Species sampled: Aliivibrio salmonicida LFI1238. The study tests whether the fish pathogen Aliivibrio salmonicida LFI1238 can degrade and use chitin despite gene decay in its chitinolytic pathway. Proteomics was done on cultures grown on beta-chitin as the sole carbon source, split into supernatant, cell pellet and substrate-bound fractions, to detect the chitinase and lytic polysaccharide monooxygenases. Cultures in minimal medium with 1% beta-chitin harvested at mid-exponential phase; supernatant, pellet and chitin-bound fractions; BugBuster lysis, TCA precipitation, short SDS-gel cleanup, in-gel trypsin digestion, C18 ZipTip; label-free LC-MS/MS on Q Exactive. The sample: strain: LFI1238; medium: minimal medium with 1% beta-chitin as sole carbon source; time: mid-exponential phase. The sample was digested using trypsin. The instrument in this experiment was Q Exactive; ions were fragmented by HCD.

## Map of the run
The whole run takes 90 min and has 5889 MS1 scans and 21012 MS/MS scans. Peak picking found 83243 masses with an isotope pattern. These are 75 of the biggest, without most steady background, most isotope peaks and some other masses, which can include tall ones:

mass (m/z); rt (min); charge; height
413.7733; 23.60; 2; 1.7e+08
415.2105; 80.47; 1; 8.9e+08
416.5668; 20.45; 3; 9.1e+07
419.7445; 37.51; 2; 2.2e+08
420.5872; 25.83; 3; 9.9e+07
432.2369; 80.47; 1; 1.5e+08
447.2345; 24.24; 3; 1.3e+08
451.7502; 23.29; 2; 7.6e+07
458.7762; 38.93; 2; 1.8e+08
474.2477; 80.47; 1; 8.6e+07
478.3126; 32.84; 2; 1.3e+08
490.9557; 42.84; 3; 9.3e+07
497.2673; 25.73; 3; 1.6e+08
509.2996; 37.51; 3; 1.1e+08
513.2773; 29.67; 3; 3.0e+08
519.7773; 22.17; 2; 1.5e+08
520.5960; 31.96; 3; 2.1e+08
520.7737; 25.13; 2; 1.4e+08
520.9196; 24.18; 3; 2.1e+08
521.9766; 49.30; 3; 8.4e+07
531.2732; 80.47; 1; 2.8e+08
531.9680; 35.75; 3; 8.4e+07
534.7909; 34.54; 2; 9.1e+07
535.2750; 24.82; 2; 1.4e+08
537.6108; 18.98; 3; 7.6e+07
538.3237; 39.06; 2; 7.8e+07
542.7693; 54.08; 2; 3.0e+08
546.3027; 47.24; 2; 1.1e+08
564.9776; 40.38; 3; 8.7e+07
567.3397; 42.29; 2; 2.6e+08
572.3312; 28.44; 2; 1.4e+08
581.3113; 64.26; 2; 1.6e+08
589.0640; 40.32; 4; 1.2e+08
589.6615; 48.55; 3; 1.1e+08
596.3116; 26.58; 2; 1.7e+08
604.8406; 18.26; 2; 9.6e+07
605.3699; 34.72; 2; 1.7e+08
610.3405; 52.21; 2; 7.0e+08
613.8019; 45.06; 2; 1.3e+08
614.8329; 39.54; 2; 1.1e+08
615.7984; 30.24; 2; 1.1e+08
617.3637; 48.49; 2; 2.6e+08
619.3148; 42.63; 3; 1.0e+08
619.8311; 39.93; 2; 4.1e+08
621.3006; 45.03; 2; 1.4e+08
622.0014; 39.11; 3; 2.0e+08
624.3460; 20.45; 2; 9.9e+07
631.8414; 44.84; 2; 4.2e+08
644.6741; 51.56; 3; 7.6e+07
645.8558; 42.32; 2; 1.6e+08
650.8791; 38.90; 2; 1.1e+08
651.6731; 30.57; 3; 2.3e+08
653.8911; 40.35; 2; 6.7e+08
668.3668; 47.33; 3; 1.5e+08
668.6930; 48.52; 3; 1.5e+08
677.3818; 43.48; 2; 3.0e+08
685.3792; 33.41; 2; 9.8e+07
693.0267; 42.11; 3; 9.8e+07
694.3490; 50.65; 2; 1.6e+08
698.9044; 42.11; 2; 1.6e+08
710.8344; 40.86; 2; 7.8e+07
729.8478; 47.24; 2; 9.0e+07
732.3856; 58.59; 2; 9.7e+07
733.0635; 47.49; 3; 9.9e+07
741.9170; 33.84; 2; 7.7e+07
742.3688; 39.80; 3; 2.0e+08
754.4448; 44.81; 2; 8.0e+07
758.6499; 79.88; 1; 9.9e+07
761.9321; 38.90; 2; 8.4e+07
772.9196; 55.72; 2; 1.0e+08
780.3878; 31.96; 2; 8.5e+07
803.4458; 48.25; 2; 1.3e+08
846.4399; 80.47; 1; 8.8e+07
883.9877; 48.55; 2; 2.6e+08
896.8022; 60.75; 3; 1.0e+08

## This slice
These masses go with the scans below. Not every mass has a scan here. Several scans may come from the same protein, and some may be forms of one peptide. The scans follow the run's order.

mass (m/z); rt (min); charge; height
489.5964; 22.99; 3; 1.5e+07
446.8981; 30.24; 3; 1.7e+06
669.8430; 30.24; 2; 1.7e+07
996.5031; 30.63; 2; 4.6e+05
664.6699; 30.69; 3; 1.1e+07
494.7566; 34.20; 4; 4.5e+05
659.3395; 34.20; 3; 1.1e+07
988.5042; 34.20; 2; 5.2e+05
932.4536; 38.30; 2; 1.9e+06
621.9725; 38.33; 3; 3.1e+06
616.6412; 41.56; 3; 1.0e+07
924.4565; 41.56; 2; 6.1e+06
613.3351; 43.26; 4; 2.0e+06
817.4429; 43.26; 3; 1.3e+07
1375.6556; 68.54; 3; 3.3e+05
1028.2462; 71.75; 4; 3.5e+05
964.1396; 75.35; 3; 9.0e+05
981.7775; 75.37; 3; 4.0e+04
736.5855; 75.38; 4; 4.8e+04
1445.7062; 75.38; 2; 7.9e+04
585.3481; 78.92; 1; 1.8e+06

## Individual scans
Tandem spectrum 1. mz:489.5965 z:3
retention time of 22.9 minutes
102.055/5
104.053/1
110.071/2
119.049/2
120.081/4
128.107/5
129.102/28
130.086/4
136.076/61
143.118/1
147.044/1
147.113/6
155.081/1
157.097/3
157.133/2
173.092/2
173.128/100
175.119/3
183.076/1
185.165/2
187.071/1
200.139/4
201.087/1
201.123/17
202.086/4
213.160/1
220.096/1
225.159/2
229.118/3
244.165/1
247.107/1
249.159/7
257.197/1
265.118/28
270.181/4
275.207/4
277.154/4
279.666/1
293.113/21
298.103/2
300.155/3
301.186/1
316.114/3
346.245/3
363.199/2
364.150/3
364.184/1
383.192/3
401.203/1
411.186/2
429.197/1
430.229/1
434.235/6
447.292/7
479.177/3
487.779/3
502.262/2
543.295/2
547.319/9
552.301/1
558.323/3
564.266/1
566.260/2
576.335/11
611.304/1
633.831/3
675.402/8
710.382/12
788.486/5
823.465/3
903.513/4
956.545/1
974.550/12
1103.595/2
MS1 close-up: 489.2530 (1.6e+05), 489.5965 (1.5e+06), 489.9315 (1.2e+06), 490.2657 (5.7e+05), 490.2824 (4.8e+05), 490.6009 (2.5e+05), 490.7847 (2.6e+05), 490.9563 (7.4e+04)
Candidate peptides:
- SLYEADLVETAKK - firm, 99%
Peak annotations: 147.113: y_1, 275.207: y_2, 346.245: y_3, 447.292: y_4, 576.335: y_5, 675.402: y_6, 788.486: y_7, 903.513: y_8, 974.550: y_9, 487.779: y_9^2+, 1103.595: y_10, 552.301: y_10^2+, 633.831: y_11^2+, 201.123: b_2, 364.184: b_3, 564.266: b_5, 129.102: y_1-H2O, 130.086: y_1-NH3, 257.197: y_2-H2O, 558.323: y_5-H2O, 279.666: y_5-H2O^2+, 956.545: y_9-H2O, 543.295: y_10-H2O^2+, 173.128: a_2, 155.081: internal TA-H2O, 173.092: internal TA, 183.076: internal EA-H2O, 185.165: internal LV-CO, 187.071: internal AD, 200.139: internal AK, 201.087: internal EA, 213.160: internal LV, 229.118: internal DL, 249.159: internal LY-CO, 265.118: internal YE-CO, 277.154: internal LY, 293.113: internal YE, 298.103: internal EAD-H2O, 300.155: internal ADL, 301.186: internal TAK, 316.114: internal EAD, 364.150: internal YEA, 401.203: internal VETA, 429.197: internal EADL, 430.229: internal ETAK, 479.177: internal YEAD, 102.055: immonium E, 136.076: immonium Y

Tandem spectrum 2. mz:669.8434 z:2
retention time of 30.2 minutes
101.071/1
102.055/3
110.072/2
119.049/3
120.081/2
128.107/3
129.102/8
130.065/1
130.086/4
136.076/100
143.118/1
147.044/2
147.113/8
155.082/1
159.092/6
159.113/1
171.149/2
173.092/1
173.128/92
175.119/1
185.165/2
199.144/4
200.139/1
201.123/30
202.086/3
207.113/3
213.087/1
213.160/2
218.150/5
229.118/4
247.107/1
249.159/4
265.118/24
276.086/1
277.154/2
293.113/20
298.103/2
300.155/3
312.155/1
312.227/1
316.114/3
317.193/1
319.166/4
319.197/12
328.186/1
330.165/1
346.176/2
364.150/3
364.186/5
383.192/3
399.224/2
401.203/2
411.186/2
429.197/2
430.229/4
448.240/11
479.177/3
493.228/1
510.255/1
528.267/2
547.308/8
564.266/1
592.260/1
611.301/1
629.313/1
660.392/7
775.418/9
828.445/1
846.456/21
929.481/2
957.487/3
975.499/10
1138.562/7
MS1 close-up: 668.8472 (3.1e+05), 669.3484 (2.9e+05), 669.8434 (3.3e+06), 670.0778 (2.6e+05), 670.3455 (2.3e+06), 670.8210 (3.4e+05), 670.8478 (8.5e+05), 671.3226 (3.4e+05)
Relative to scan 1, this peptide measures about 128.10 Da lighter. Recurring here: scan 1's b_2, b_3, b_5 and y_1. Moved by the same mass: that scan's y_3 to 218.150 (y_2 here), y_4 to 319.197 (y_3 here), y_5 to 448.240 (y_4 here), y_6 to 547.308 (y_5 here), y_7 to 660.392 (y_6 here).
Candidate peptides:
- SLYEADLVETAK - firm, 99%
Peak annotations: 147.113: y_1, 218.150: y_2, 319.197: y_3, 448.240: y_4, 547.308: y_5, 660.392: y_6, 775.418: y_7, 846.456: y_8, 975.499: y_9, 1138.562: y_10, 201.123: b_2, 364.186: b_3, 493.228: b_4, 564.266: b_5, 129.102: y_1-H2O, 130.086: y_1-NH3, 200.139: y_2-H2O, 430.229: y_4-H2O, 828.445: y_8-H2O, 957.487: y_9-H2O, 346.176: b_3-H2O, 173.128: a_2, 155.082: internal TA-H2O, 173.092: internal TA, 185.165: internal LV-CO, 213.160: internal LV, 229.118: internal DL, 249.159: internal LY-CO, 265.118: internal YE-CO, 277.154: internal LY, 293.113: internal YE, 298.103: internal EAD-H2O, 300.155: internal ADL, 312.155: internal VET-H2O, 316.114: internal EAD, 328.186: internal DLV, 330.165: internal VET, 364.150: internal YEA, 399.224: internal ADLV, 401.203: internal VETA, 429.197: internal EADL, 479.177: internal YEAD, 102.055: immonium E, 136.076: immonium Y

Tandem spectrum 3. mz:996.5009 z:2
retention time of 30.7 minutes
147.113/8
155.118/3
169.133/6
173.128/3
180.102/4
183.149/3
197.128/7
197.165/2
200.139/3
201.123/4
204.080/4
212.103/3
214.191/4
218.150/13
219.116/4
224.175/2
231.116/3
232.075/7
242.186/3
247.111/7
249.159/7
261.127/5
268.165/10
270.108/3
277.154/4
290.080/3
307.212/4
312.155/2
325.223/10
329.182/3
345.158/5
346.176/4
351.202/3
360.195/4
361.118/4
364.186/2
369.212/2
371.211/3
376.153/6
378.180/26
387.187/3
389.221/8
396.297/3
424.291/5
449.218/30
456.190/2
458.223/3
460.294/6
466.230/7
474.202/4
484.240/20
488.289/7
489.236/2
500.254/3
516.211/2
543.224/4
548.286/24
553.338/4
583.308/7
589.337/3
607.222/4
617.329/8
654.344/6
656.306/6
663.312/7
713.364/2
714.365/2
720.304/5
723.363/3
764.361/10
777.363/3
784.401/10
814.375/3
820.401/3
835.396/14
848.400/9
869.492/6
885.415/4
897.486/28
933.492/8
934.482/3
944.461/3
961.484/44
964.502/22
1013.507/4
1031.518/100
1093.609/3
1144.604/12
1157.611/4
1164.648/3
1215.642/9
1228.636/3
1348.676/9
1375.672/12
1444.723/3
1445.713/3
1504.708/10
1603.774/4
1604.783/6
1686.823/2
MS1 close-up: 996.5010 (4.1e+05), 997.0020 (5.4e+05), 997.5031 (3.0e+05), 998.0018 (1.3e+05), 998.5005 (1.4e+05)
Candidate peptides:
- KLM[Oxidation]VEC[Carbamidomethyl]AIPVATDVAC[Carbamidomethyl]AK - firm, 99%
Peak annotations: 147.113: y_1, 218.150: y_2, 378.180: y_3, 449.218: y_4, 548.286: y_5, 663.312: y_6, 764.361: y_7, 835.396: y_8, 1031.518: y_10, 1144.604: y_11, 1215.642: y_12, 1375.672: y_13, 1504.708: y_14, 1603.774: y_15, 242.186: b_2, 389.221: b_3, 488.289: b_4, 617.329: b_5, 777.363: b_6, 848.400: b_7, 961.484: b_8, 1157.611: b_10, 1228.636: b_11, 1444.723: b_13, 200.139: y_2-H2O, 201.123: y_2-NH3, 1013.507: y_10-H2O, 1686.823: y_16-CH4SO, 224.175: b_2-H2O, 325.223: b_3-CH4SO, 371.211: b_3-H2O, 424.291: b_4-CH4SO, 553.338: b_5-CH4SO, 713.364: b_6-CH4SO, 784.401: b_7-CH4SO, 897.486: b_8-CH4SO, 944.461: b_8-NH3, 1093.609: b_10-CH4SO, 1164.648: b_11-CH4SO, 214.191: a_2, 460.294: a_4, 589.337: a_5, 820.401: a_7, 933.492: a_8, 964.502: parent-CH4SO^2+, 169.133: internal PV-CO, 197.128: internal PV, 204.080: internal C[Carbamidomethyl]A-CO, 219.116: internal M[Oxidation]V-CO, 232.075: internal C[Carbamidomethyl]A, 247.111: internal M[Oxidation]V, 261.127: internal LM[Oxidation], 268.165: internal PVA, 290.080: internal EC[Carbamidomethyl], 345.158: internal C[Carbamidomethyl]AI, 360.195: internal LM[Oxidation]V, 361.118: internal EC[Carbamidomethyl]A, 369.212: internal PVAT, 376.153: internal M[Oxidation]VE, 387.187: internal VATD, 474.202: internal EC[Carbamidomethyl]AI, 484.240: internal PVATD, 489.236: internal LM[Oxidation]VE, 583.308: internal PVATDV, 1604.783: y_15 iso1

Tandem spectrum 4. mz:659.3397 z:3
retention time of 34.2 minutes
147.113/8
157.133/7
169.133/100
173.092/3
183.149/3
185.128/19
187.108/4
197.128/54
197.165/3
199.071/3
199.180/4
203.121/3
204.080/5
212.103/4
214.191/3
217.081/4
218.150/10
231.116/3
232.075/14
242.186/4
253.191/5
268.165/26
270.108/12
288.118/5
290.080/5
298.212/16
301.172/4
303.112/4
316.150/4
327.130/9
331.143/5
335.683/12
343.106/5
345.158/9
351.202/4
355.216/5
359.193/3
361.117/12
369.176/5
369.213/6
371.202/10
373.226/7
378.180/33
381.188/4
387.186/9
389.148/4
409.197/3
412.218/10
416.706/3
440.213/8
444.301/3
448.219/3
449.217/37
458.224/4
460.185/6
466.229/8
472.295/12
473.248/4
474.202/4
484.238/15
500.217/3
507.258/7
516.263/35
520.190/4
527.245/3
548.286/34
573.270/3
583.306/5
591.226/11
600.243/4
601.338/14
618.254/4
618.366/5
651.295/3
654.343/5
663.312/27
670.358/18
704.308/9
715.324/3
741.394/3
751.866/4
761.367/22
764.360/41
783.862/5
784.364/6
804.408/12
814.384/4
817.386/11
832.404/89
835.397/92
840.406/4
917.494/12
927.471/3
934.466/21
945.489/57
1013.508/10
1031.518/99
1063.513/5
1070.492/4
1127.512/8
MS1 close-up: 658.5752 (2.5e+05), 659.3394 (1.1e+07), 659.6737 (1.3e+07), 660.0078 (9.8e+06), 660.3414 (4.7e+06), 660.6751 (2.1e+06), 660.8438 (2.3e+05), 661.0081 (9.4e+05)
Against scan 3, the neutral mass is about 15.99 Da lighter. The peaks in common include scan 3's y_2, y_3, y_4, y_5, y_6, y_7, y_8 and y_10. Moved by the same mass: scan 3's b_3 to 373.226, b_4 to 472.295, b_5 to 601.338, b_6 to 761.367, b_7 to 832.404.
Candidate peptides:
- KLMVEC[Carbamidomethyl]AIPVATDVAC[Carbamidomethyl]AK - firm, 99%
Peak annotations: 147.113: y_1, 218.150: y_2, 378.180: y_3, 449.217: y_4, 548.286: y_5, 663.312: y_6, 764.360: y_7, 835.397: y_8, 934.466: y_9, 1031.518: y_10, 516.263: y_10^2+, 242.186: b_2, 373.226: b_3, 472.295: b_4, 601.338: b_5, 301.172: b_5^2+, 761.367: b_6, 381.188: b_6^2+, 832.404: b_7, 416.706: b_7^2+, 945.489: b_8, 473.248: b_8^2+, 817.386: y_8-H2O, 409.197: y_8-H2O^2+, 1013.508: y_10-H2O, 507.258: y_10-H2O^2+, 355.216: b_3-H2O, 927.471: b_8-H2O, 214.191: a_2, 444.301: a_4, 804.408: a_7, 917.494: a_8, 157.133: internal AI-CO, 169.133: internal PV-CO, 173.092: internal AT, 185.128: internal AI, 197.128: internal PV, 199.071: internal TD-H2O, 203.121: internal MV-CO, 204.080: internal C[Carbamidomethyl]A-CO, 217.081: internal TD, 231.116: internal MV, 232.075: internal C[Carbamidomethyl]A, 268.165: internal PVA, 270.108: internal ATD-H2O, 288.118: internal ATD, 290.080: internal EC[Carbamidomethyl], 303.112: internal AC[Carbamidomethyl]A, 316.150: internal TDV, 331.143: internal VAC[Carbamidomethyl], 343.106: internal EC[Carbamidomethyl]A-H2O, 345.158: internal C[Carbamidomethyl]AI, 361.117: internal EC[Carbamidomethyl]A, 369.213: internal PVAT, 387.186: internal VATD, 389.148: internal VEC[Carbamidomethyl], 460.185: internal VEC[Carbamidomethyl]A, 474.202: internal EC[Carbamidomethyl]AI, 484.238: internal PVATD, 520.190: internal MVEC[Carbamidomethyl], 583.306: internal PVATDV

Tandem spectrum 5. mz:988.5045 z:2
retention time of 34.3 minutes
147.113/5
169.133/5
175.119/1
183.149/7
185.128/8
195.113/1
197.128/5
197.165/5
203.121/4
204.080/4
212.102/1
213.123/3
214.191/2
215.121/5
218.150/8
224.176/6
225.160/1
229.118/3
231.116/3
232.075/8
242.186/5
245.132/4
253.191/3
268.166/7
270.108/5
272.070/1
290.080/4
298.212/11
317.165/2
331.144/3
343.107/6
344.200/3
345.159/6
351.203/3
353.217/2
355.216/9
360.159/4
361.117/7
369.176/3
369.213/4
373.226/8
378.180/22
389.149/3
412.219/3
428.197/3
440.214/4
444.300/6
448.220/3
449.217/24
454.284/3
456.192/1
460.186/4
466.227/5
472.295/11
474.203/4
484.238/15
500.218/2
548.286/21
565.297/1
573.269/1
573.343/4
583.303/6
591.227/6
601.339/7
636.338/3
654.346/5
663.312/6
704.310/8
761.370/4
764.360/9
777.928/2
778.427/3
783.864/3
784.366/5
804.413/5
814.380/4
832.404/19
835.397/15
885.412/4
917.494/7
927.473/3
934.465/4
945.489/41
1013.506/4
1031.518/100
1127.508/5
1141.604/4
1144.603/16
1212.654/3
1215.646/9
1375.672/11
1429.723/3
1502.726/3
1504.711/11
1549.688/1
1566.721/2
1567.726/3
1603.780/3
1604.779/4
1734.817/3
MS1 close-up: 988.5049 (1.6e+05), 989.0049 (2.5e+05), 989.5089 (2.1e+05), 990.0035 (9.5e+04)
Same neutral mass as scan 4, in a different charge state and at about the same time. Recurring here: that scan's y_3, y_4, y_5, y_6, y_7, y_8, y_9 and y_10.
Candidate peptides:
- KLMVEC[Carbamidomethyl]AIPVATDVAC[Carbamidomethyl]AK - firm, 99%
Peak annotations: 147.113: y_1, 218.150: y_2, 378.180: y_3, 449.217: y_4, 548.286: y_5, 663.312: y_6, 764.360: y_7, 835.397: y_8, 934.465: y_9, 1031.518: y_10, 1144.603: y_11, 1215.646: y_12, 1375.672: y_13, 1504.711: y_14, 1603.780: y_15, 1734.817: y_16, 242.186: b_2, 373.226: b_3, 472.295: b_4, 601.339: b_5, 761.370: b_6, 832.404: b_7, 945.489: b_8, 1141.604: b_10, 1212.654: b_11, 1013.506: y_10-H2O, 224.176: b_2-H2O, 225.160: b_2-NH3, 355.216: b_3-H2O, 454.284: b_4-H2O, 927.473: b_8-H2O, 214.191: a_2, 444.300: a_4, 573.343: a_5, 804.413: a_7, 917.494: a_8, 169.133: internal PV-CO, 185.128: internal AI, 197.128: internal PV, 203.121: internal MV-CO, 204.080: internal C[Carbamidomethyl]A-CO, 229.118: internal VE, 231.116: internal MV, 232.075: internal C[Carbamidomethyl]A, 245.132: internal LM, 268.166: internal PVA, 272.070: internal EC[Carbamidomethyl]-H2O, 290.080: internal EC[Carbamidomethyl], 331.144: internal VAC[Carbamidomethyl], 343.107: internal EC[Carbamidomethyl]A-H2O, 344.200: internal LMV, 345.159: internal C[Carbamidomethyl]AI, 360.159: internal MVE, 361.117: internal EC[Carbamidomethyl]A, 369.213: internal PVAT, 389.149: internal VEC[Carbamidomethyl], 460.186: internal VEC[Carbamidomethyl]A, 474.203: internal EC[Carbamidomethyl]AI, 484.238: internal PVATD, 1604.779: y_15 iso1

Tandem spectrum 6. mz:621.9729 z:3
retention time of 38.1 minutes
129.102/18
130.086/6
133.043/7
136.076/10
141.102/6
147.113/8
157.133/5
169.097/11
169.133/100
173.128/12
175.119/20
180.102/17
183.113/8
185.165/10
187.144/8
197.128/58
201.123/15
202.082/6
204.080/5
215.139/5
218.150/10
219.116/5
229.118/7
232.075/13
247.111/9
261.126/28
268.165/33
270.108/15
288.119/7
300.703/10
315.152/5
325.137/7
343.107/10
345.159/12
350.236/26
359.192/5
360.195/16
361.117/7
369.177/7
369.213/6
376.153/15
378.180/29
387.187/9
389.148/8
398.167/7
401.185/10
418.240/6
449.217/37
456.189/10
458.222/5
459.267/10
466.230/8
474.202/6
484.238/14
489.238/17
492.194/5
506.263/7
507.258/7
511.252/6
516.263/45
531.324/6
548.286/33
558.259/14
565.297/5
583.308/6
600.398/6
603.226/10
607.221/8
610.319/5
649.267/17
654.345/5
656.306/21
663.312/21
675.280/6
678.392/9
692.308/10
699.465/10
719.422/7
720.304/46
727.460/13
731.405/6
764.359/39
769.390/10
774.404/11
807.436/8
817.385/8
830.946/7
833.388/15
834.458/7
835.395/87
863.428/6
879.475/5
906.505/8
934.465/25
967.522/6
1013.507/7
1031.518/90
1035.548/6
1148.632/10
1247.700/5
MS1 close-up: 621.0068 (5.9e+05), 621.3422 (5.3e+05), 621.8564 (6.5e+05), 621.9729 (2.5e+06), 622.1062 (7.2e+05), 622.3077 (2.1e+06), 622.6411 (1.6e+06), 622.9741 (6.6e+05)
Relative to scan 3, this peptide measures about 128.09 Da lighter. Recurring here: scan 3's y_2, y_3, y_4, y_5, y_6, y_7, y_8 and y_10. Moved by the same mass: scan 3's b_3 to 261.126 (b_2 here), b_4 to 360.195 (b_3 here), b_5 to 489.238 (b_4 here), b_6 to 649.267 (b_5 here), b_7 to 720.304 (b_6 here).
Candidate peptides:
- LM[Oxidation]VEC[Carbamidomethyl]AIPVATDVAC[Carbamidomethyl]AK - firm, 99%
Peak annotations: 147.113: y_1, 218.150: y_2, 378.180: y_3, 449.217: y_4, 548.286: y_5, 663.312: y_6, 764.359: y_7, 835.395: y_8, 934.465: y_9, 1031.518: y_10, 516.263: y_10^2+, 261.126: b_2, 360.195: b_3, 489.238: b_4, 649.267: b_5, 720.304: b_6, 833.388: b_7, 129.102: y_1-H2O, 130.086: y_1-NH3, 201.123: y_2-NH3, 817.385: y_8-H2O, 1013.507: y_10-H2O, 507.258: y_10-H2O^2+, 197.128: b_2-CH4SO, 656.306: b_6-CH4SO, 769.390: b_7-CH4SO, 692.308: a_6, 204.080: internal C[Carbamidomethyl]A-CO, 219.116: internal M[Oxidation]V-CO, 229.118: internal VE, 232.075: internal C[Carbamidomethyl]A, 247.111: internal M[Oxidation]V, 268.165: internal PVA, 270.108: internal ATD-H2O, 288.119: internal ATD, 343.107: internal EC[Carbamidomethyl]A-H2O, 345.159: internal C[Carbamidomethyl]AI, 361.117: internal EC[Carbamidomethyl]A, 369.213: internal PVAT, 376.153: internal M[Oxidation]VE, 387.187: internal VATD, 389.148: internal VEC[Carbamidomethyl], 474.202: internal EC[Carbamidomethyl]AI, 484.238: internal PVATD, 583.308: internal PVATDV, 133.043: immonium C(cam)

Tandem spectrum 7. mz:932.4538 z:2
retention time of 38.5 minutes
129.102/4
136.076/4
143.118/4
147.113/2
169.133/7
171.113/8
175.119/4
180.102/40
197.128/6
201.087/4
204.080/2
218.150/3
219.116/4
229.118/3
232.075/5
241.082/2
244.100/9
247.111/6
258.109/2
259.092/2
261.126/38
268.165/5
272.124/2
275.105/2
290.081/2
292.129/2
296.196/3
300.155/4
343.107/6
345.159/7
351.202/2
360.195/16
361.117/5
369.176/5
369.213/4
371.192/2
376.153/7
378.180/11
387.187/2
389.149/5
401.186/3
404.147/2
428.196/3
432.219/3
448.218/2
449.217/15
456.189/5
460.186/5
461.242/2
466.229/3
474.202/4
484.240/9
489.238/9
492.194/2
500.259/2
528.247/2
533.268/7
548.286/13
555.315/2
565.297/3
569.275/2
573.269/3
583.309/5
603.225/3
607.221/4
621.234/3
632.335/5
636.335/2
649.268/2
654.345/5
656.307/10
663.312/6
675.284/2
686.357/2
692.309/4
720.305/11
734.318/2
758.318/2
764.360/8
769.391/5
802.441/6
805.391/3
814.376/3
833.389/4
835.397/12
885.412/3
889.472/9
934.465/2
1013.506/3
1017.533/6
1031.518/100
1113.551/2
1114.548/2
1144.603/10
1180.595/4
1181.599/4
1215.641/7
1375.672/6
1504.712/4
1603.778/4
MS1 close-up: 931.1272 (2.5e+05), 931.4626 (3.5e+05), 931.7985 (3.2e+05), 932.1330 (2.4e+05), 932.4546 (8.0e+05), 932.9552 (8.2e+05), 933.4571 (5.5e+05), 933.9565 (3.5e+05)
The same neutral mass as scan 6, in a different charge state and at about the same time. The peaks in common include scan 6's y_3, y_4, y_5, y_6, y_7, y_8, y_9 and y_10.
Candidate peptides:
- LM[Oxidation]VEC[Carbamidomethyl]AIPVATDVAC[Carbamidomethyl]AK - firm, 99%
Peak annotations: 147.113: y_1, 218.150: y_2, 378.180: y_3, 449.217: y_4, 548.286: y_5, 663.312: y_6, 764.360: y_7, 835.397: y_8, 934.465: y_9, 1031.518: y_10, 1144.603: y_11, 1215.641: y_12, 1375.672: y_13, 1504.712: y_14, 1603.778: y_15, 261.126: b_2, 360.195: b_3, 489.238: b_4, 649.268: b_5, 720.305: b_6, 833.389: b_7, 129.102: y_1-H2O, 1013.506: y_10-H2O, 197.128: b_2-CH4SO, 296.196: b_3-CH4SO, 656.307: b_6-CH4SO, 769.391: b_7-CH4SO, 461.242: a_4, 692.309: a_6, 805.391: a_7, 204.080: internal C[Carbamidomethyl]A-CO, 219.116: internal M[Oxidation]V-CO, 229.118: internal VE, 232.075: internal C[Carbamidomethyl]A, 247.111: internal M[Oxidation]V, 268.165: internal PVA, 290.081: internal EC[Carbamidomethyl], 343.107: internal EC[Carbamidomethyl]A-H2O, 345.159: internal C[Carbamidomethyl]AI, 361.117: internal EC[Carbamidomethyl]A, 369.213: internal PVAT, 376.153: internal M[Oxidation]VE, 387.187: internal VATD, 389.149: internal VEC[Carbamidomethyl], 460.186: internal VEC[Carbamidomethyl]A, 474.202: internal EC[Carbamidomethyl]AI, 484.240: internal PVATD, 583.309: internal PVATDV
Apparently also in the isolation window: VAEAEEEVKQIQEQYQSGLVTAGER [z=3] - 171.113: b_2, 175.119: y_1, 300.155: b_3, 371.192: b_4, 432.219: y_4, 533.268: y_5, 632.335: y_6, 758.318: b_7, 802.441: y_8, 889.472: y_9, 1017.533: y_10, 1180.595: y_11

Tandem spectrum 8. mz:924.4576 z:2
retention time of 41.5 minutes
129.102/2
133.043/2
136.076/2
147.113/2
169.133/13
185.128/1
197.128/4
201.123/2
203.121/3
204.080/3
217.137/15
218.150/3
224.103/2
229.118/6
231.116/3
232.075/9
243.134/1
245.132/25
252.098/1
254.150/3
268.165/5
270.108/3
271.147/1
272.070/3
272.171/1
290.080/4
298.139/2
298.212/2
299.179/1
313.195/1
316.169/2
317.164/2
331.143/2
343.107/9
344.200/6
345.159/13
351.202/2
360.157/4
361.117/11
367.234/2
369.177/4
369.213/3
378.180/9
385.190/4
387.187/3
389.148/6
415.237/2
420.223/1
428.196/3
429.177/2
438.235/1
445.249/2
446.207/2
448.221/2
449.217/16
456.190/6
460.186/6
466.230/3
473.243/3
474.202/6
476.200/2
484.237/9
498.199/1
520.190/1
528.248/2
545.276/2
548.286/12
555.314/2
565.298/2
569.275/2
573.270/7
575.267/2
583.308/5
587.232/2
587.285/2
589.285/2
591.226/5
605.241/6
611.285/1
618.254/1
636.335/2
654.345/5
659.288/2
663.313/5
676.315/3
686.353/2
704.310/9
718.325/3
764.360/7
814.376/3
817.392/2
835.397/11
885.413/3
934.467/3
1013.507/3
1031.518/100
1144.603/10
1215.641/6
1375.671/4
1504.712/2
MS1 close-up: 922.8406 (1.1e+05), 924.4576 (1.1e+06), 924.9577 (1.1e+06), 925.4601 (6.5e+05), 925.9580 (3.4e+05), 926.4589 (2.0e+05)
Compared with scan 7, this peptide measures about 15.99 Da lighter. Recurring here: that scan's y_7, y_8, y_9, y_10, y_11, y_12, y_13 and y_14. Moved by the same mass: scan 7's b_2 to 245.132, b_3 to 344.200, b_4 to 473.243, b_6 to 704.310, b_7 to 817.392.
Candidate peptides:
- LMVEC[Carbamidomethyl]AIPVATDVAC[Carbamidomethyl]AK - firm, 99%
Peak annotations: 147.113: y_1, 218.150: y_2, 378.180: y_3, 449.217: y_4, 548.286: y_5, 663.313: y_6, 764.360: y_7, 835.397: y_8, 934.467: y_9, 1031.518: y_10, 1144.603: y_11, 1215.641: y_12, 1375.671: y_13, 1504.712: y_14, 245.132: b_2, 344.200: b_3, 473.243: b_4, 704.310: b_6, 817.392: b_7, 1013.507: b_9, 129.102: y_1-H2O, 201.123: y_2-NH3, 217.137: a_2, 445.249: a_4, 676.315: a_6, 169.133: internal PV-CO, 185.128: internal AI, 197.128: internal PV, 203.121: internal MV-CO, 204.080: internal C[Carbamidomethyl]A-CO, 229.118: internal VE, 231.116: internal MV, 232.075: internal C[Carbamidomethyl]A, 268.165: internal PVA, 272.070: internal EC[Carbamidomethyl]-H2O, 290.080: internal EC[Carbamidomethyl], 331.143: internal VAC[Carbamidomethyl], 343.107: internal EC[Carbamidomethyl]A-H2O, 345.159: internal C[Carbamidomethyl]AI, 360.157: internal MVE, 361.117: internal EC[Carbamidomethyl]A, 369.213: internal PVAT, 387.187: internal VATD, 389.148: internal VEC[Carbamidomethyl], 460.186: internal VEC[Carbamidomethyl]A, 474.202: internal EC[Carbamidomethyl]AI, 484.237: internal PVATD, 520.190: internal MVEC[Carbamidomethyl], 583.308: internal PVATDV, 133.043: immonium C(cam)

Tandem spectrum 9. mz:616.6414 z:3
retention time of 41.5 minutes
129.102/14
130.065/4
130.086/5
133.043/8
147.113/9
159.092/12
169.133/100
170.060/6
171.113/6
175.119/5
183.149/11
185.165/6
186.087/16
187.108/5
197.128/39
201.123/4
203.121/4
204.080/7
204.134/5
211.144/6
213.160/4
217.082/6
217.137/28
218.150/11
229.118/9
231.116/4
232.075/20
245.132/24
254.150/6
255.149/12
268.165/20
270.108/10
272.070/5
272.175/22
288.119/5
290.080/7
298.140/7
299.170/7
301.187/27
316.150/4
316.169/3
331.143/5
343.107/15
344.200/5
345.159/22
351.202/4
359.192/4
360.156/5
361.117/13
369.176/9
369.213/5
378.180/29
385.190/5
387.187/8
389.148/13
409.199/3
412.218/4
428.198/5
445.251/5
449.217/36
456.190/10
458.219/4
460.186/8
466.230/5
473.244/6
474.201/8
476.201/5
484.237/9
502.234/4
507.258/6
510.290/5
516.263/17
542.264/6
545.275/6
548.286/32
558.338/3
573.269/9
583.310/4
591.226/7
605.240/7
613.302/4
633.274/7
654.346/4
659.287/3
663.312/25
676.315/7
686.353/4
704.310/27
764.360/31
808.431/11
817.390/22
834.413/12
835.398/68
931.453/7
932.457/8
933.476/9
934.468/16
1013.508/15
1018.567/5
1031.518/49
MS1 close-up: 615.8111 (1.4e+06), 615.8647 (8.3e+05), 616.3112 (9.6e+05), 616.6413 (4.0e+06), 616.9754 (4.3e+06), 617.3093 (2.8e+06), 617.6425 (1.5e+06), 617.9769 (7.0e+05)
Same neutral mass as scan 8, in a different charge state and at about the same time. Recurring here: scan 8's y_3, y_4, y_5, y_6, y_7, y_8, y_9 and y_10.
Candidate peptides:
- LMVEC[Carbamidomethyl]AIPVATDVAC[Carbamidomethyl]AK - firm, 99%
Peak annotations: 147.113: y_1, 218.150: y_2, 378.180: y_3, 449.217: y_4, 548.286: y_5, 663.312: y_6, 764.360: y_7, 835.398: y_8, 934.468: y_9, 1031.518: y_10, 516.263: y_10^2+, 245.132: b_2, 344.200: b_3, 473.244: b_4, 633.274: b_5, 704.310: b_6, 817.390: b_7, 1013.508: b_9, 129.102: y_1-H2O, 130.086: y_1-NH3, 201.123: y_2-NH3, 409.199: y_8-H2O^2+, 507.258: y_10-H2O^2+, 217.137: a_2, 676.315: a_6, 268.165: internal PVA, 270.108: internal ATD-H2O, 288.119: internal ATD, 298.140: internal TDV-H2O, 316.150: internal TDV, 331.143: internal VAC[Carbamidomethyl], 343.107: internal EC[Carbamidomethyl]A-H2O, 345.159: internal C[Carbamidomethyl]AI, 360.156: internal MVE, 361.117: internal EC[Carbamidomethyl]A, 369.213: internal PVAT, 387.187: internal VATD, 389.148: internal VEC[Carbamidomethyl], 460.186: internal VEC[Carbamidomethyl]A, 474.201: internal EC[Carbamidomethyl]AI, 484.237: internal PVATD, 583.310: internal PVATDV, 133.043: immonium C(cam)
Apparently also in the isolation window: VLPLSYLAQAR [z=2] - 175.119: y_1, 213.160: b_2, 445.251: y_4, 558.338: y_5, 808.431: y_7, 1018.567: y_9

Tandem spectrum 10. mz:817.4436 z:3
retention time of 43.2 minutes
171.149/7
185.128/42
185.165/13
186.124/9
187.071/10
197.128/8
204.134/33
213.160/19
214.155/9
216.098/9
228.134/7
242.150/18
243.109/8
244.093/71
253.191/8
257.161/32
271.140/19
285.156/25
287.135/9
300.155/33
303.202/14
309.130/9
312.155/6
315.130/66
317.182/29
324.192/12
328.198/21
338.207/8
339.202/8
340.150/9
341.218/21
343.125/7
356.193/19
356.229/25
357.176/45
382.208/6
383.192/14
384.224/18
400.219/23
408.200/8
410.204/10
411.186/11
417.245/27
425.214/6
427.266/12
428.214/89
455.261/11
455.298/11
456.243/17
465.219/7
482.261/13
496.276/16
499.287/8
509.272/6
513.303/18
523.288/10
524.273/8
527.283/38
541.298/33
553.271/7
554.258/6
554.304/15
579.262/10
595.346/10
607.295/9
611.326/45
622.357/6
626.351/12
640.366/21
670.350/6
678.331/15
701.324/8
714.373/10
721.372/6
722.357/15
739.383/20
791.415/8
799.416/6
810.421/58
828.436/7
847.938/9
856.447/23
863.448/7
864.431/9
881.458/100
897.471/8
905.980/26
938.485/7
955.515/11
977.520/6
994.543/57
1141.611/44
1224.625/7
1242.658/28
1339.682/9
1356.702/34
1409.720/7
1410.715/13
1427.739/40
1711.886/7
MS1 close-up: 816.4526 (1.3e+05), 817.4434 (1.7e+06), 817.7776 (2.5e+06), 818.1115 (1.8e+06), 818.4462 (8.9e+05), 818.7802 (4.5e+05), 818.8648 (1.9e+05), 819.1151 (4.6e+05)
Candidate peptides:
- IADQLVVGGGIANTFIAAQGHNVGK - firm, 99%
Peak annotations: 204.134: y_2, 303.202: y_3, 417.245: y_4, 554.304: y_5, 611.326: y_6, 739.383: y_7, 810.421: y_8, 881.458: y_9, 994.543: y_10, 1141.611: y_11, 1242.658: y_12, 1356.702: y_13, 1427.739: y_14, 714.373: y_14^2+, 1711.886: y_18, 856.447: y_18^2+, 905.980: y_19^2+, 955.515: y_20^2+, 185.128: b_2, 300.155: b_3, 428.214: b_4, 541.298: b_5, 640.366: b_6, 186.124: y_2-H2O, 400.219: y_4-NH3, 722.357: y_7-NH3, 864.431: y_9-NH3, 977.520: y_10-NH3, 1339.682: y_13-NH3, 1409.720: y_14-H2O, 1410.715: y_14-NH3, 847.938: y_18-NH3^2+, 897.471: y_19-NH3^2+, 410.204: b_4-H2O, 411.186: b_4-NH3, 523.288: b_5-H2O, 524.273: b_5-NH3, 622.357: b_6-H2O, 513.303: a_5, 185.165: internal LV-CO, 187.071: internal AD, 213.160: internal LV, 214.155: internal QL-CO, 216.098: internal NT, 228.134: internal GGI, 242.150: internal QL, 244.093: internal DQ, 271.140: internal AAQ, 285.156: internal GGGI, 287.135: internal ANT, 309.130: internal GHN, 315.130: internal ADQ, 341.218: internal QLV, 356.193: internal GIAN, 357.176: internal DQL, 384.224: internal IAAQ, 408.200: internal GHNV, 456.243: internal DQLV

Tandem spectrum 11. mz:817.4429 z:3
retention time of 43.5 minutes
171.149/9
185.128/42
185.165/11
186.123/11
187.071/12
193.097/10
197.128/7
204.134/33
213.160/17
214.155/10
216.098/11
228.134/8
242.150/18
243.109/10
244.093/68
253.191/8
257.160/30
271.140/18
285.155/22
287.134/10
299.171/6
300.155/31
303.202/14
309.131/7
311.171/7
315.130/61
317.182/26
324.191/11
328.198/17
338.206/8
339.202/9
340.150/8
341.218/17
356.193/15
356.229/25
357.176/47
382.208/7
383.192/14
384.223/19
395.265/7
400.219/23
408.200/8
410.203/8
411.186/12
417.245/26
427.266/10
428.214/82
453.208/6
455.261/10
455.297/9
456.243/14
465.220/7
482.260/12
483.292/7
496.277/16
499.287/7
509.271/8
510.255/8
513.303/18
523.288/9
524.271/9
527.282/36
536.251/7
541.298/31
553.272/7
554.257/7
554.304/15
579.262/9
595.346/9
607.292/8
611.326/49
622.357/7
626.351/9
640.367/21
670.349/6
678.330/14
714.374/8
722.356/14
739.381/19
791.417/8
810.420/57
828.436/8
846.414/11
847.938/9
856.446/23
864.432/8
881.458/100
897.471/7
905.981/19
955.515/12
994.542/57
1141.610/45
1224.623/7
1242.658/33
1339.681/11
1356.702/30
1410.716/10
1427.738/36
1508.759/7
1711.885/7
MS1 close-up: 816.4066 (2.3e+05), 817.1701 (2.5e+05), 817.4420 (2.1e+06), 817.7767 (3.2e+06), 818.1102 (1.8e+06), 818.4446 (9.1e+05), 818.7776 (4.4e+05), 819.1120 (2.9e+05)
The same precursor as scan 10 and at about the same time. Shared peaks include that scan's y_12, y_13, y_14, y_14^2+, y_18, y_18^2+, y_19^2+ and y_20^2+.
Candidate peptides:
- IADQLVVGGGIANTFIAAQGHNVGK - firm, 99%
Peak annotations: 204.134: y_2, 303.202: y_3, 417.245: y_4, 554.304: y_5, 611.326: y_6, 739.381: y_7, 810.420: y_8, 881.458: y_9, 994.542: y_10, 1141.610: y_11, 1242.658: y_12, 1356.702: y_13, 1427.738: y_14, 714.374: y_14^2+, 1711.885: y_18, 856.446: y_18^2+, 905.981: y_19^2+, 955.515: y_20^2+, 185.128: b_2, 300.155: b_3, 428.214: b_4, 541.298: b_5, 640.367: b_6, 186.123: y_2-H2O, 400.219: y_4-NH3, 722.356: y_7-NH3, 864.432: y_9-NH3, 1339.681: y_13-NH3, 1410.716: y_14-NH3, 847.938: y_18-NH3^2+, 897.471: y_19-NH3^2+, 410.203: b_4-H2O, 411.186: b_4-NH3, 523.288: b_5-H2O, 524.271: b_5-NH3, 622.357: b_6-H2O, 513.303: a_5, 185.165: internal LV-CO, 187.071: internal AD, 213.160: internal LV, 214.155: internal QL-CO, 216.098: internal NT, 228.134: internal GGI, 242.150: internal QL, 244.093: internal DQ, 271.140: internal AAQ, 285.155: internal GGGI, 287.134: internal ANT, 299.171: internal IAN, 309.131: internal GHN, 315.130: internal ADQ, 341.218: internal QLV, 356.193: internal GIAN, 357.176: internal DQL, 384.223: internal IAAQ, 408.200: internal GHNV, 456.243: internal DQLV

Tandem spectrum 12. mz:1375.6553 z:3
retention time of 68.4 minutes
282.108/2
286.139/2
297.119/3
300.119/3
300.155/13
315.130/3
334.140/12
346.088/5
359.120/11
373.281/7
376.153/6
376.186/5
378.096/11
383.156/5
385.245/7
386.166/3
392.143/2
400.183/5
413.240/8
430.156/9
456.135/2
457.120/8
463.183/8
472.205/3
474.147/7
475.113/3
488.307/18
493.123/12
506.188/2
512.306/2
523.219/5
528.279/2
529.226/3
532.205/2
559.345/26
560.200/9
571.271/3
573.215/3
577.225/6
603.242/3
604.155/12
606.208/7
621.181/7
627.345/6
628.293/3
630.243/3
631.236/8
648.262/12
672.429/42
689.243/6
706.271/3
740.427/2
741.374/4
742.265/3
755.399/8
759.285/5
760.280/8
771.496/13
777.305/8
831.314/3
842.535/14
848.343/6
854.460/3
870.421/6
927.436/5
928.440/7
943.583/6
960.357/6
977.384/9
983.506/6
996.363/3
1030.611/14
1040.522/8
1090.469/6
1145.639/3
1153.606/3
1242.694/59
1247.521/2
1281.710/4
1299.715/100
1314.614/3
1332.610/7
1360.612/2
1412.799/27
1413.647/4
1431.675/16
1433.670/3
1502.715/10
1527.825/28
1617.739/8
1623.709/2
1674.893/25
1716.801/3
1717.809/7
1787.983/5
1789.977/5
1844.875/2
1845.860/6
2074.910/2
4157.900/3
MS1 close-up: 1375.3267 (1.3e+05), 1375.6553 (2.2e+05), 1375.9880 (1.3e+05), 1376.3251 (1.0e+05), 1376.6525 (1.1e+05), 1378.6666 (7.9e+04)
Candidate peptides:
- AFDENAEAEIKNVADVQDDDM[Oxidation]IFDLGPDSTAVLADIIK picked at isotope +1 - firm, 98%
Peak annotations: 373.281: y_3, 488.307: y_4, 559.345: y_5, 672.429: y_6, 771.496: y_7, 842.535: y_8, 943.583: y_9, 1030.611: y_10, 1145.639: y_11, 1242.694: y_12, 1299.715: y_13, 1412.799: y_14, 1527.825: y_15, 1674.893: y_16, 1787.983: y_17, 334.140: b_3, 463.183: b_4, 577.225: b_5, 648.262: b_6, 777.305: b_7, 848.343: b_8, 977.384: b_9, 1090.469: b_10, 1332.610: b_12, 1431.675: b_13, 1502.715: b_14, 1617.739: b_15, 1716.801: b_16, 1844.875: b_17, 2074.910: b_19, 1281.710: y_13-H2O, 560.200: b_5-NH3, 631.236: b_6-NH3, 760.280: b_7-NH3, 831.314: b_8-NH3, 960.357: b_9-NH3, 282.108: internal PDS-H2O, 286.139: internal VAD, 297.119: internal ENA-H2O, 300.119: internal PDS, 300.155: internal LAD, 315.130: internal ENA, 346.088: internal DDD, 359.120: internal DEN, 376.153: internal DM[Oxidation]I, 376.186: internal IFD, 378.096: internal DDM[Oxidation], 385.245: internal TAVL, 386.166: internal NAEA, 392.143: internal FDE, 400.183: internal NVAD, 413.240: internal LADI, 430.156: internal DENA, 472.205: internal PDSTA, 474.147: internal QDDD, 493.123: internal DDDM[Oxidation], 506.188: internal FDEN, 523.219: internal DM[Oxidation]IF, 571.271: internal PDSTAV, 1717.809: b_16 iso1

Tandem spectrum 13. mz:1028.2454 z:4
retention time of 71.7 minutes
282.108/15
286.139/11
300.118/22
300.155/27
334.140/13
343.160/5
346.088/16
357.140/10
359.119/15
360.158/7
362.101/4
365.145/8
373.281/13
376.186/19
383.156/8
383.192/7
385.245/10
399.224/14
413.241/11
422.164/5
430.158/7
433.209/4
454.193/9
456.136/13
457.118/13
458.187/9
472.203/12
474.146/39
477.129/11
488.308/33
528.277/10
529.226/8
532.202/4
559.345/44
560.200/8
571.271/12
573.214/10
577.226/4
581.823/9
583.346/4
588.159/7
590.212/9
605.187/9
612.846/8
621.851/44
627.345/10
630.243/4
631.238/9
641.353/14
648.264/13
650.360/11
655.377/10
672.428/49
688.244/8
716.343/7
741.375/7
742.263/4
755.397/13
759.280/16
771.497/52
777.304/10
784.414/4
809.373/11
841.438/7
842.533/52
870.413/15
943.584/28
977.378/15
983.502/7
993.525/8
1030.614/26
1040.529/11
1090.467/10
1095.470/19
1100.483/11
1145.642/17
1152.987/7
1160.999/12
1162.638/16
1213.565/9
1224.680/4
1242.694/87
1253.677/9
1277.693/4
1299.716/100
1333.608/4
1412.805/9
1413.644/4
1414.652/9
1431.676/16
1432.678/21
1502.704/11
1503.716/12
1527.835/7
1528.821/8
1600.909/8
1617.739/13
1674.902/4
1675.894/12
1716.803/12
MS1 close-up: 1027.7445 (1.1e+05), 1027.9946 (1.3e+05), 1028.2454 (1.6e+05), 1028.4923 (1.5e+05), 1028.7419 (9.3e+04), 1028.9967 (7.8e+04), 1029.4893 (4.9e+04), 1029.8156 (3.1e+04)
Candidate peptides:
- AFDENAEAEIKNVADVQDDDMIFDLGPDSTAVLADIIK picked at isotope +2 - firm, 99%
Peak annotations: 373.281: y_3, 488.308: y_4, 559.345: y_5, 672.428: y_6, 771.497: y_7, 842.533: y_8, 943.584: y_9, 1030.614: y_10, 1145.642: y_11, 1242.694: y_12, 621.851: y_12^2+, 1299.716: y_13, 650.360: y_13^2+, 1412.805: y_14, 1527.835: y_15, 1674.902: y_16, 334.140: b_3, 577.226: b_5, 648.264: b_6, 777.304: b_7, 977.378: b_9, 1090.467: b_10, 1431.676: b_13, 716.343: b_13^2+, 1502.704: b_14, 1617.739: b_15, 809.373: b_15^2+, 1716.803: b_16, 1095.470: b_20^2+, 1160.999: b_21^2+, 1224.680: y_12-H2O, 612.846: y_12-H2O^2+, 641.353: y_13-H2O^2+, 560.200: b_5-NH3, 631.238: b_6-NH3, 1414.652: b_13-NH3, 282.108: internal PDS-H2O, 286.139: internal VAD, 300.118: internal PDS, 300.155: internal LAD, 343.160: internal DVQ, 346.088: internal DDD, 357.140: internal GPDS, 359.119: internal DEN, 360.158: internal DMI, 362.101: internal DDM, 376.186: internal IFD, 383.192: internal DLGP, 385.245: internal TAVL, 399.224: internal VLAD, 413.241: internal LADI, 430.158: internal DENA, 433.209: internal FDLG, 458.187: internal DVQD, 472.203: internal PDSTA, 474.146: internal QDDD, 477.129: internal DDDM, 571.271: internal PDSTAV, 1432.678: b_13 iso1, 1503.716: b_14 iso1, 1675.894: y_16 iso1

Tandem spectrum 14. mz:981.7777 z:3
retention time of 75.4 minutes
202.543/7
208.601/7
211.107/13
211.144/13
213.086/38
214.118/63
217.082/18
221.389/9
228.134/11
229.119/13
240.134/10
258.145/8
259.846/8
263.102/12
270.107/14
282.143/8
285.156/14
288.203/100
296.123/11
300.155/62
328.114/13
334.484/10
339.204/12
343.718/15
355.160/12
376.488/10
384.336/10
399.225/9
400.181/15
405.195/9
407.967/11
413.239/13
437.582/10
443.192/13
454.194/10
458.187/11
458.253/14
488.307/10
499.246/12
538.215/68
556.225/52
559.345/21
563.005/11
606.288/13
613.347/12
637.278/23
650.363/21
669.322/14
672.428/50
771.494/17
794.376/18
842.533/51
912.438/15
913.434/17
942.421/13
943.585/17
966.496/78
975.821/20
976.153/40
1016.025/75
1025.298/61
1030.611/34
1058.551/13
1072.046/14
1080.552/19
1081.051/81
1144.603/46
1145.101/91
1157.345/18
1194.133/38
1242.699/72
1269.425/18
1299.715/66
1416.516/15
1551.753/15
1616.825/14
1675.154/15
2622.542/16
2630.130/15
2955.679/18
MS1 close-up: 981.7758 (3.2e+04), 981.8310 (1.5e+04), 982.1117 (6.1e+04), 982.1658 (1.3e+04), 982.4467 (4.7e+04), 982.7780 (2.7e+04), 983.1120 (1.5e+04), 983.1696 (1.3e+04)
Candidate peptides:
- NVADVQDDDMIFDLGPDSTAVLADIIK, carrying an iron(III) ion in place of three protons (+52.911 Da) at an undetermined site - good, 90%
Peak annotations: 488.307: y_4, 559.345: y_5, 672.428: y_6, 771.494: y_7, 842.533: y_8, 943.585: y_9, 1030.611: y_10, 1242.699: y_12, 1299.715: y_13, 650.363: y_13^2+, 214.118: b_2, 285.156: b_3, 400.181: b_4, 499.246: b_5, 1025.298: b_9, 1269.425: b_11, 270.107: internal GPD, 300.155: internal LAD, 399.225: internal VLAD, 413.239: internal LADI

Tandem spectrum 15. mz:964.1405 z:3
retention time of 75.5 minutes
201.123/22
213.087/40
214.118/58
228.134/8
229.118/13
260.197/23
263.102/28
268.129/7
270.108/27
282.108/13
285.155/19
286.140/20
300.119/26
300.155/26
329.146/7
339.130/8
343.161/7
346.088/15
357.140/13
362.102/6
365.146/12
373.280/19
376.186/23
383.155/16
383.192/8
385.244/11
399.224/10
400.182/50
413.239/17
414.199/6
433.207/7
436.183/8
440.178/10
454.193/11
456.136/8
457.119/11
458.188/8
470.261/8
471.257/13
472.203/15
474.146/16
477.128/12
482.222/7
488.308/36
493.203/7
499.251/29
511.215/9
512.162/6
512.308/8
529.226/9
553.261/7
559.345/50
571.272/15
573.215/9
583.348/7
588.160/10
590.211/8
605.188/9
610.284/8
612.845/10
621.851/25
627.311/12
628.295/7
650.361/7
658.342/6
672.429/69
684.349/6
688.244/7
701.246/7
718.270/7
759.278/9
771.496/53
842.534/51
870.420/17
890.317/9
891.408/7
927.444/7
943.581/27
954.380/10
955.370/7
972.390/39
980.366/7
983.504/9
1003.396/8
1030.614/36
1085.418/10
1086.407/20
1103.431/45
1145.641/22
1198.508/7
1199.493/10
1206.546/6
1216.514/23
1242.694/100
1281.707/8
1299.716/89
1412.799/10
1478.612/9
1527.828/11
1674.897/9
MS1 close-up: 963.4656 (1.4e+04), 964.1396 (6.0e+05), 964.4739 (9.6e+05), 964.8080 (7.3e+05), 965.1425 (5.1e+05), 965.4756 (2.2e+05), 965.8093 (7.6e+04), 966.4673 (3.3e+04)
Compared with scan 14, this peptide measures about 52.91 Da lighter. Recurring here: that scan's y_6, y_7, y_8, y_9, y_10, y_12, y_13 and y_13^2+. Moved by the same mass: that scan's b_9 to 972.390, b_11 to 1216.514.
Candidate peptides:
- NVADVQDDDMIFDLGPDSTAVLADIIK - firm, 99%
Peak annotations: 260.197: y_2, 373.280: y_3, 488.308: y_4, 559.345: y_5, 672.429: y_6, 771.496: y_7, 842.534: y_8, 943.581: y_9, 1030.614: y_10, 1145.641: y_11, 1242.694: y_12, 621.851: y_12^2+, 1299.716: y_13, 650.361: y_13^2+, 1412.799: y_14, 1527.828: y_15, 1674.897: y_16, 214.118: b_2, 285.155: b_3, 400.182: b_4, 499.251: b_5, 627.311: b_6, 972.390: b_9, 1103.431: b_10, 1216.514: b_11, 1478.612: b_13, 612.845: y_12-H2O^2+, 1281.707: y_13-H2O, 268.129: b_3-NH3, 383.155: b_4-NH3, 482.222: b_5-NH3, 610.284: b_6-NH3, 954.380: b_9-H2O, 955.370: b_9-NH3, 1085.418: b_10-H2O, 1086.407: b_10-NH3, 1198.508: b_11-H2O, 1199.493: b_11-NH3, 471.257: a_5, 201.123: internal DL-CO, 213.087: internal PD, 228.134: internal VQ, 229.118: internal DL, 263.102: internal FD, 270.108: internal GPD, 282.108: internal PDS-H2O, 286.140: internal VAD, 300.119: internal PDS, 300.155: internal LAD, 343.161: internal DVQ, 346.088: internal DDD, 357.140: internal GPDS, 362.102: internal DDM, 376.186: internal IFD, 383.192: internal DLGP, 385.244: internal TAVL, 399.224: internal VLAD, 413.239: internal LADI, 414.199: internal ADVQ, 433.207: internal FDLG, 458.188: internal DVQD, 472.203: internal PDSTA, 474.146: internal QDDD, 477.128: internal DDDM, 571.272: internal PDSTAV

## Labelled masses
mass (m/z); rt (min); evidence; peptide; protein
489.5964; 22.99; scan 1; SLYEADLVETAKK; pgk
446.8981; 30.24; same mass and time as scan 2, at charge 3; SLYEADLVETAK; pgk
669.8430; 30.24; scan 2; SLYEADLVETAK; pgk
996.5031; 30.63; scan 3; KLM[Oxidation]VEC[Carbamidomethyl]AIPVATDVAC[Carbamidomethyl]AK; pgk
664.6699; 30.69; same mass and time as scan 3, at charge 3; KLM[Oxidation]VEC[Carbamidomethyl]AIPVATDVAC[Carbamidomethyl]AK; pgk
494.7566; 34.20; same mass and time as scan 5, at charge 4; KLMVEC[Carbamidomethyl]AIPVATDVAC[Carbamidomethyl]AK; pgk
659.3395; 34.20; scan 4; KLMVEC[Carbamidomethyl]AIPVATDVAC[Carbamidomethyl]AK; pgk
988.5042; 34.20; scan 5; KLMVEC[Carbamidomethyl]AIPVATDVAC[Carbamidomethyl]AK; pgk
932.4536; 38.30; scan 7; LM[Oxidation]VEC[Carbamidomethyl]AIPVATDVAC[Carbamidomethyl]AK; pgk
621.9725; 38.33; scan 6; LM[Oxidation]VEC[Carbamidomethyl]AIPVATDVAC[Carbamidomethyl]AK; pgk
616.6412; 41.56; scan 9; LMVEC[Carbamidomethyl]AIPVATDVAC[Carbamidomethyl]AK; pgk
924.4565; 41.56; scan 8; LMVEC[Carbamidomethyl]AIPVATDVAC[Carbamidomethyl]AK; pgk
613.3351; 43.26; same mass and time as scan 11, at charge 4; IADQLVVGGGIANTFIAAQGHNVGK; pgk
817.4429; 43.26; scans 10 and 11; IADQLVVGGGIANTFIAAQGHNVGK; pgk
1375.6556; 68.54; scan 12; AFDENAEAEIKNVADVQDDDM[Oxidation]IFDLGPDSTAVLADIIK picked at isotope +1; pgk
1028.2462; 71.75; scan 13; AFDENAEAEIKNVADVQDDDMIFDLGPDSTAVLADIIK picked at isotope +2; pgk
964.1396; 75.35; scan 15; NVADVQDDDMIFDLGPDSTAVLADIIK; pgk
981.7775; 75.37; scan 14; NVADVQDDDMIFDLGPDSTAVLADIIK, carrying an iron(III) ion in place of three protons (+52.911 Da) at an undetermined site; pgk
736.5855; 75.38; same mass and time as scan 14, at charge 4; NVADVQDDDMIFDLGPDSTAVLADIIK + an iron(III) ion in place of three protons (+52.911 Da) (site open); pgk
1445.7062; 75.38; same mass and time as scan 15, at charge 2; NVADVQDDDMIFDLGPDSTAVLADIIK; pgk
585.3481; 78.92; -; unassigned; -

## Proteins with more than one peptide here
- Scans 1, 2, 3, 4, 5, 6, 7, 8, 9, 10, 11, 12, 13, 14 and 15: 7 peptides of Phosphoglycerate kinase (pgk, B6EMW2). These scans cover residues 207-299 of its 387 residues.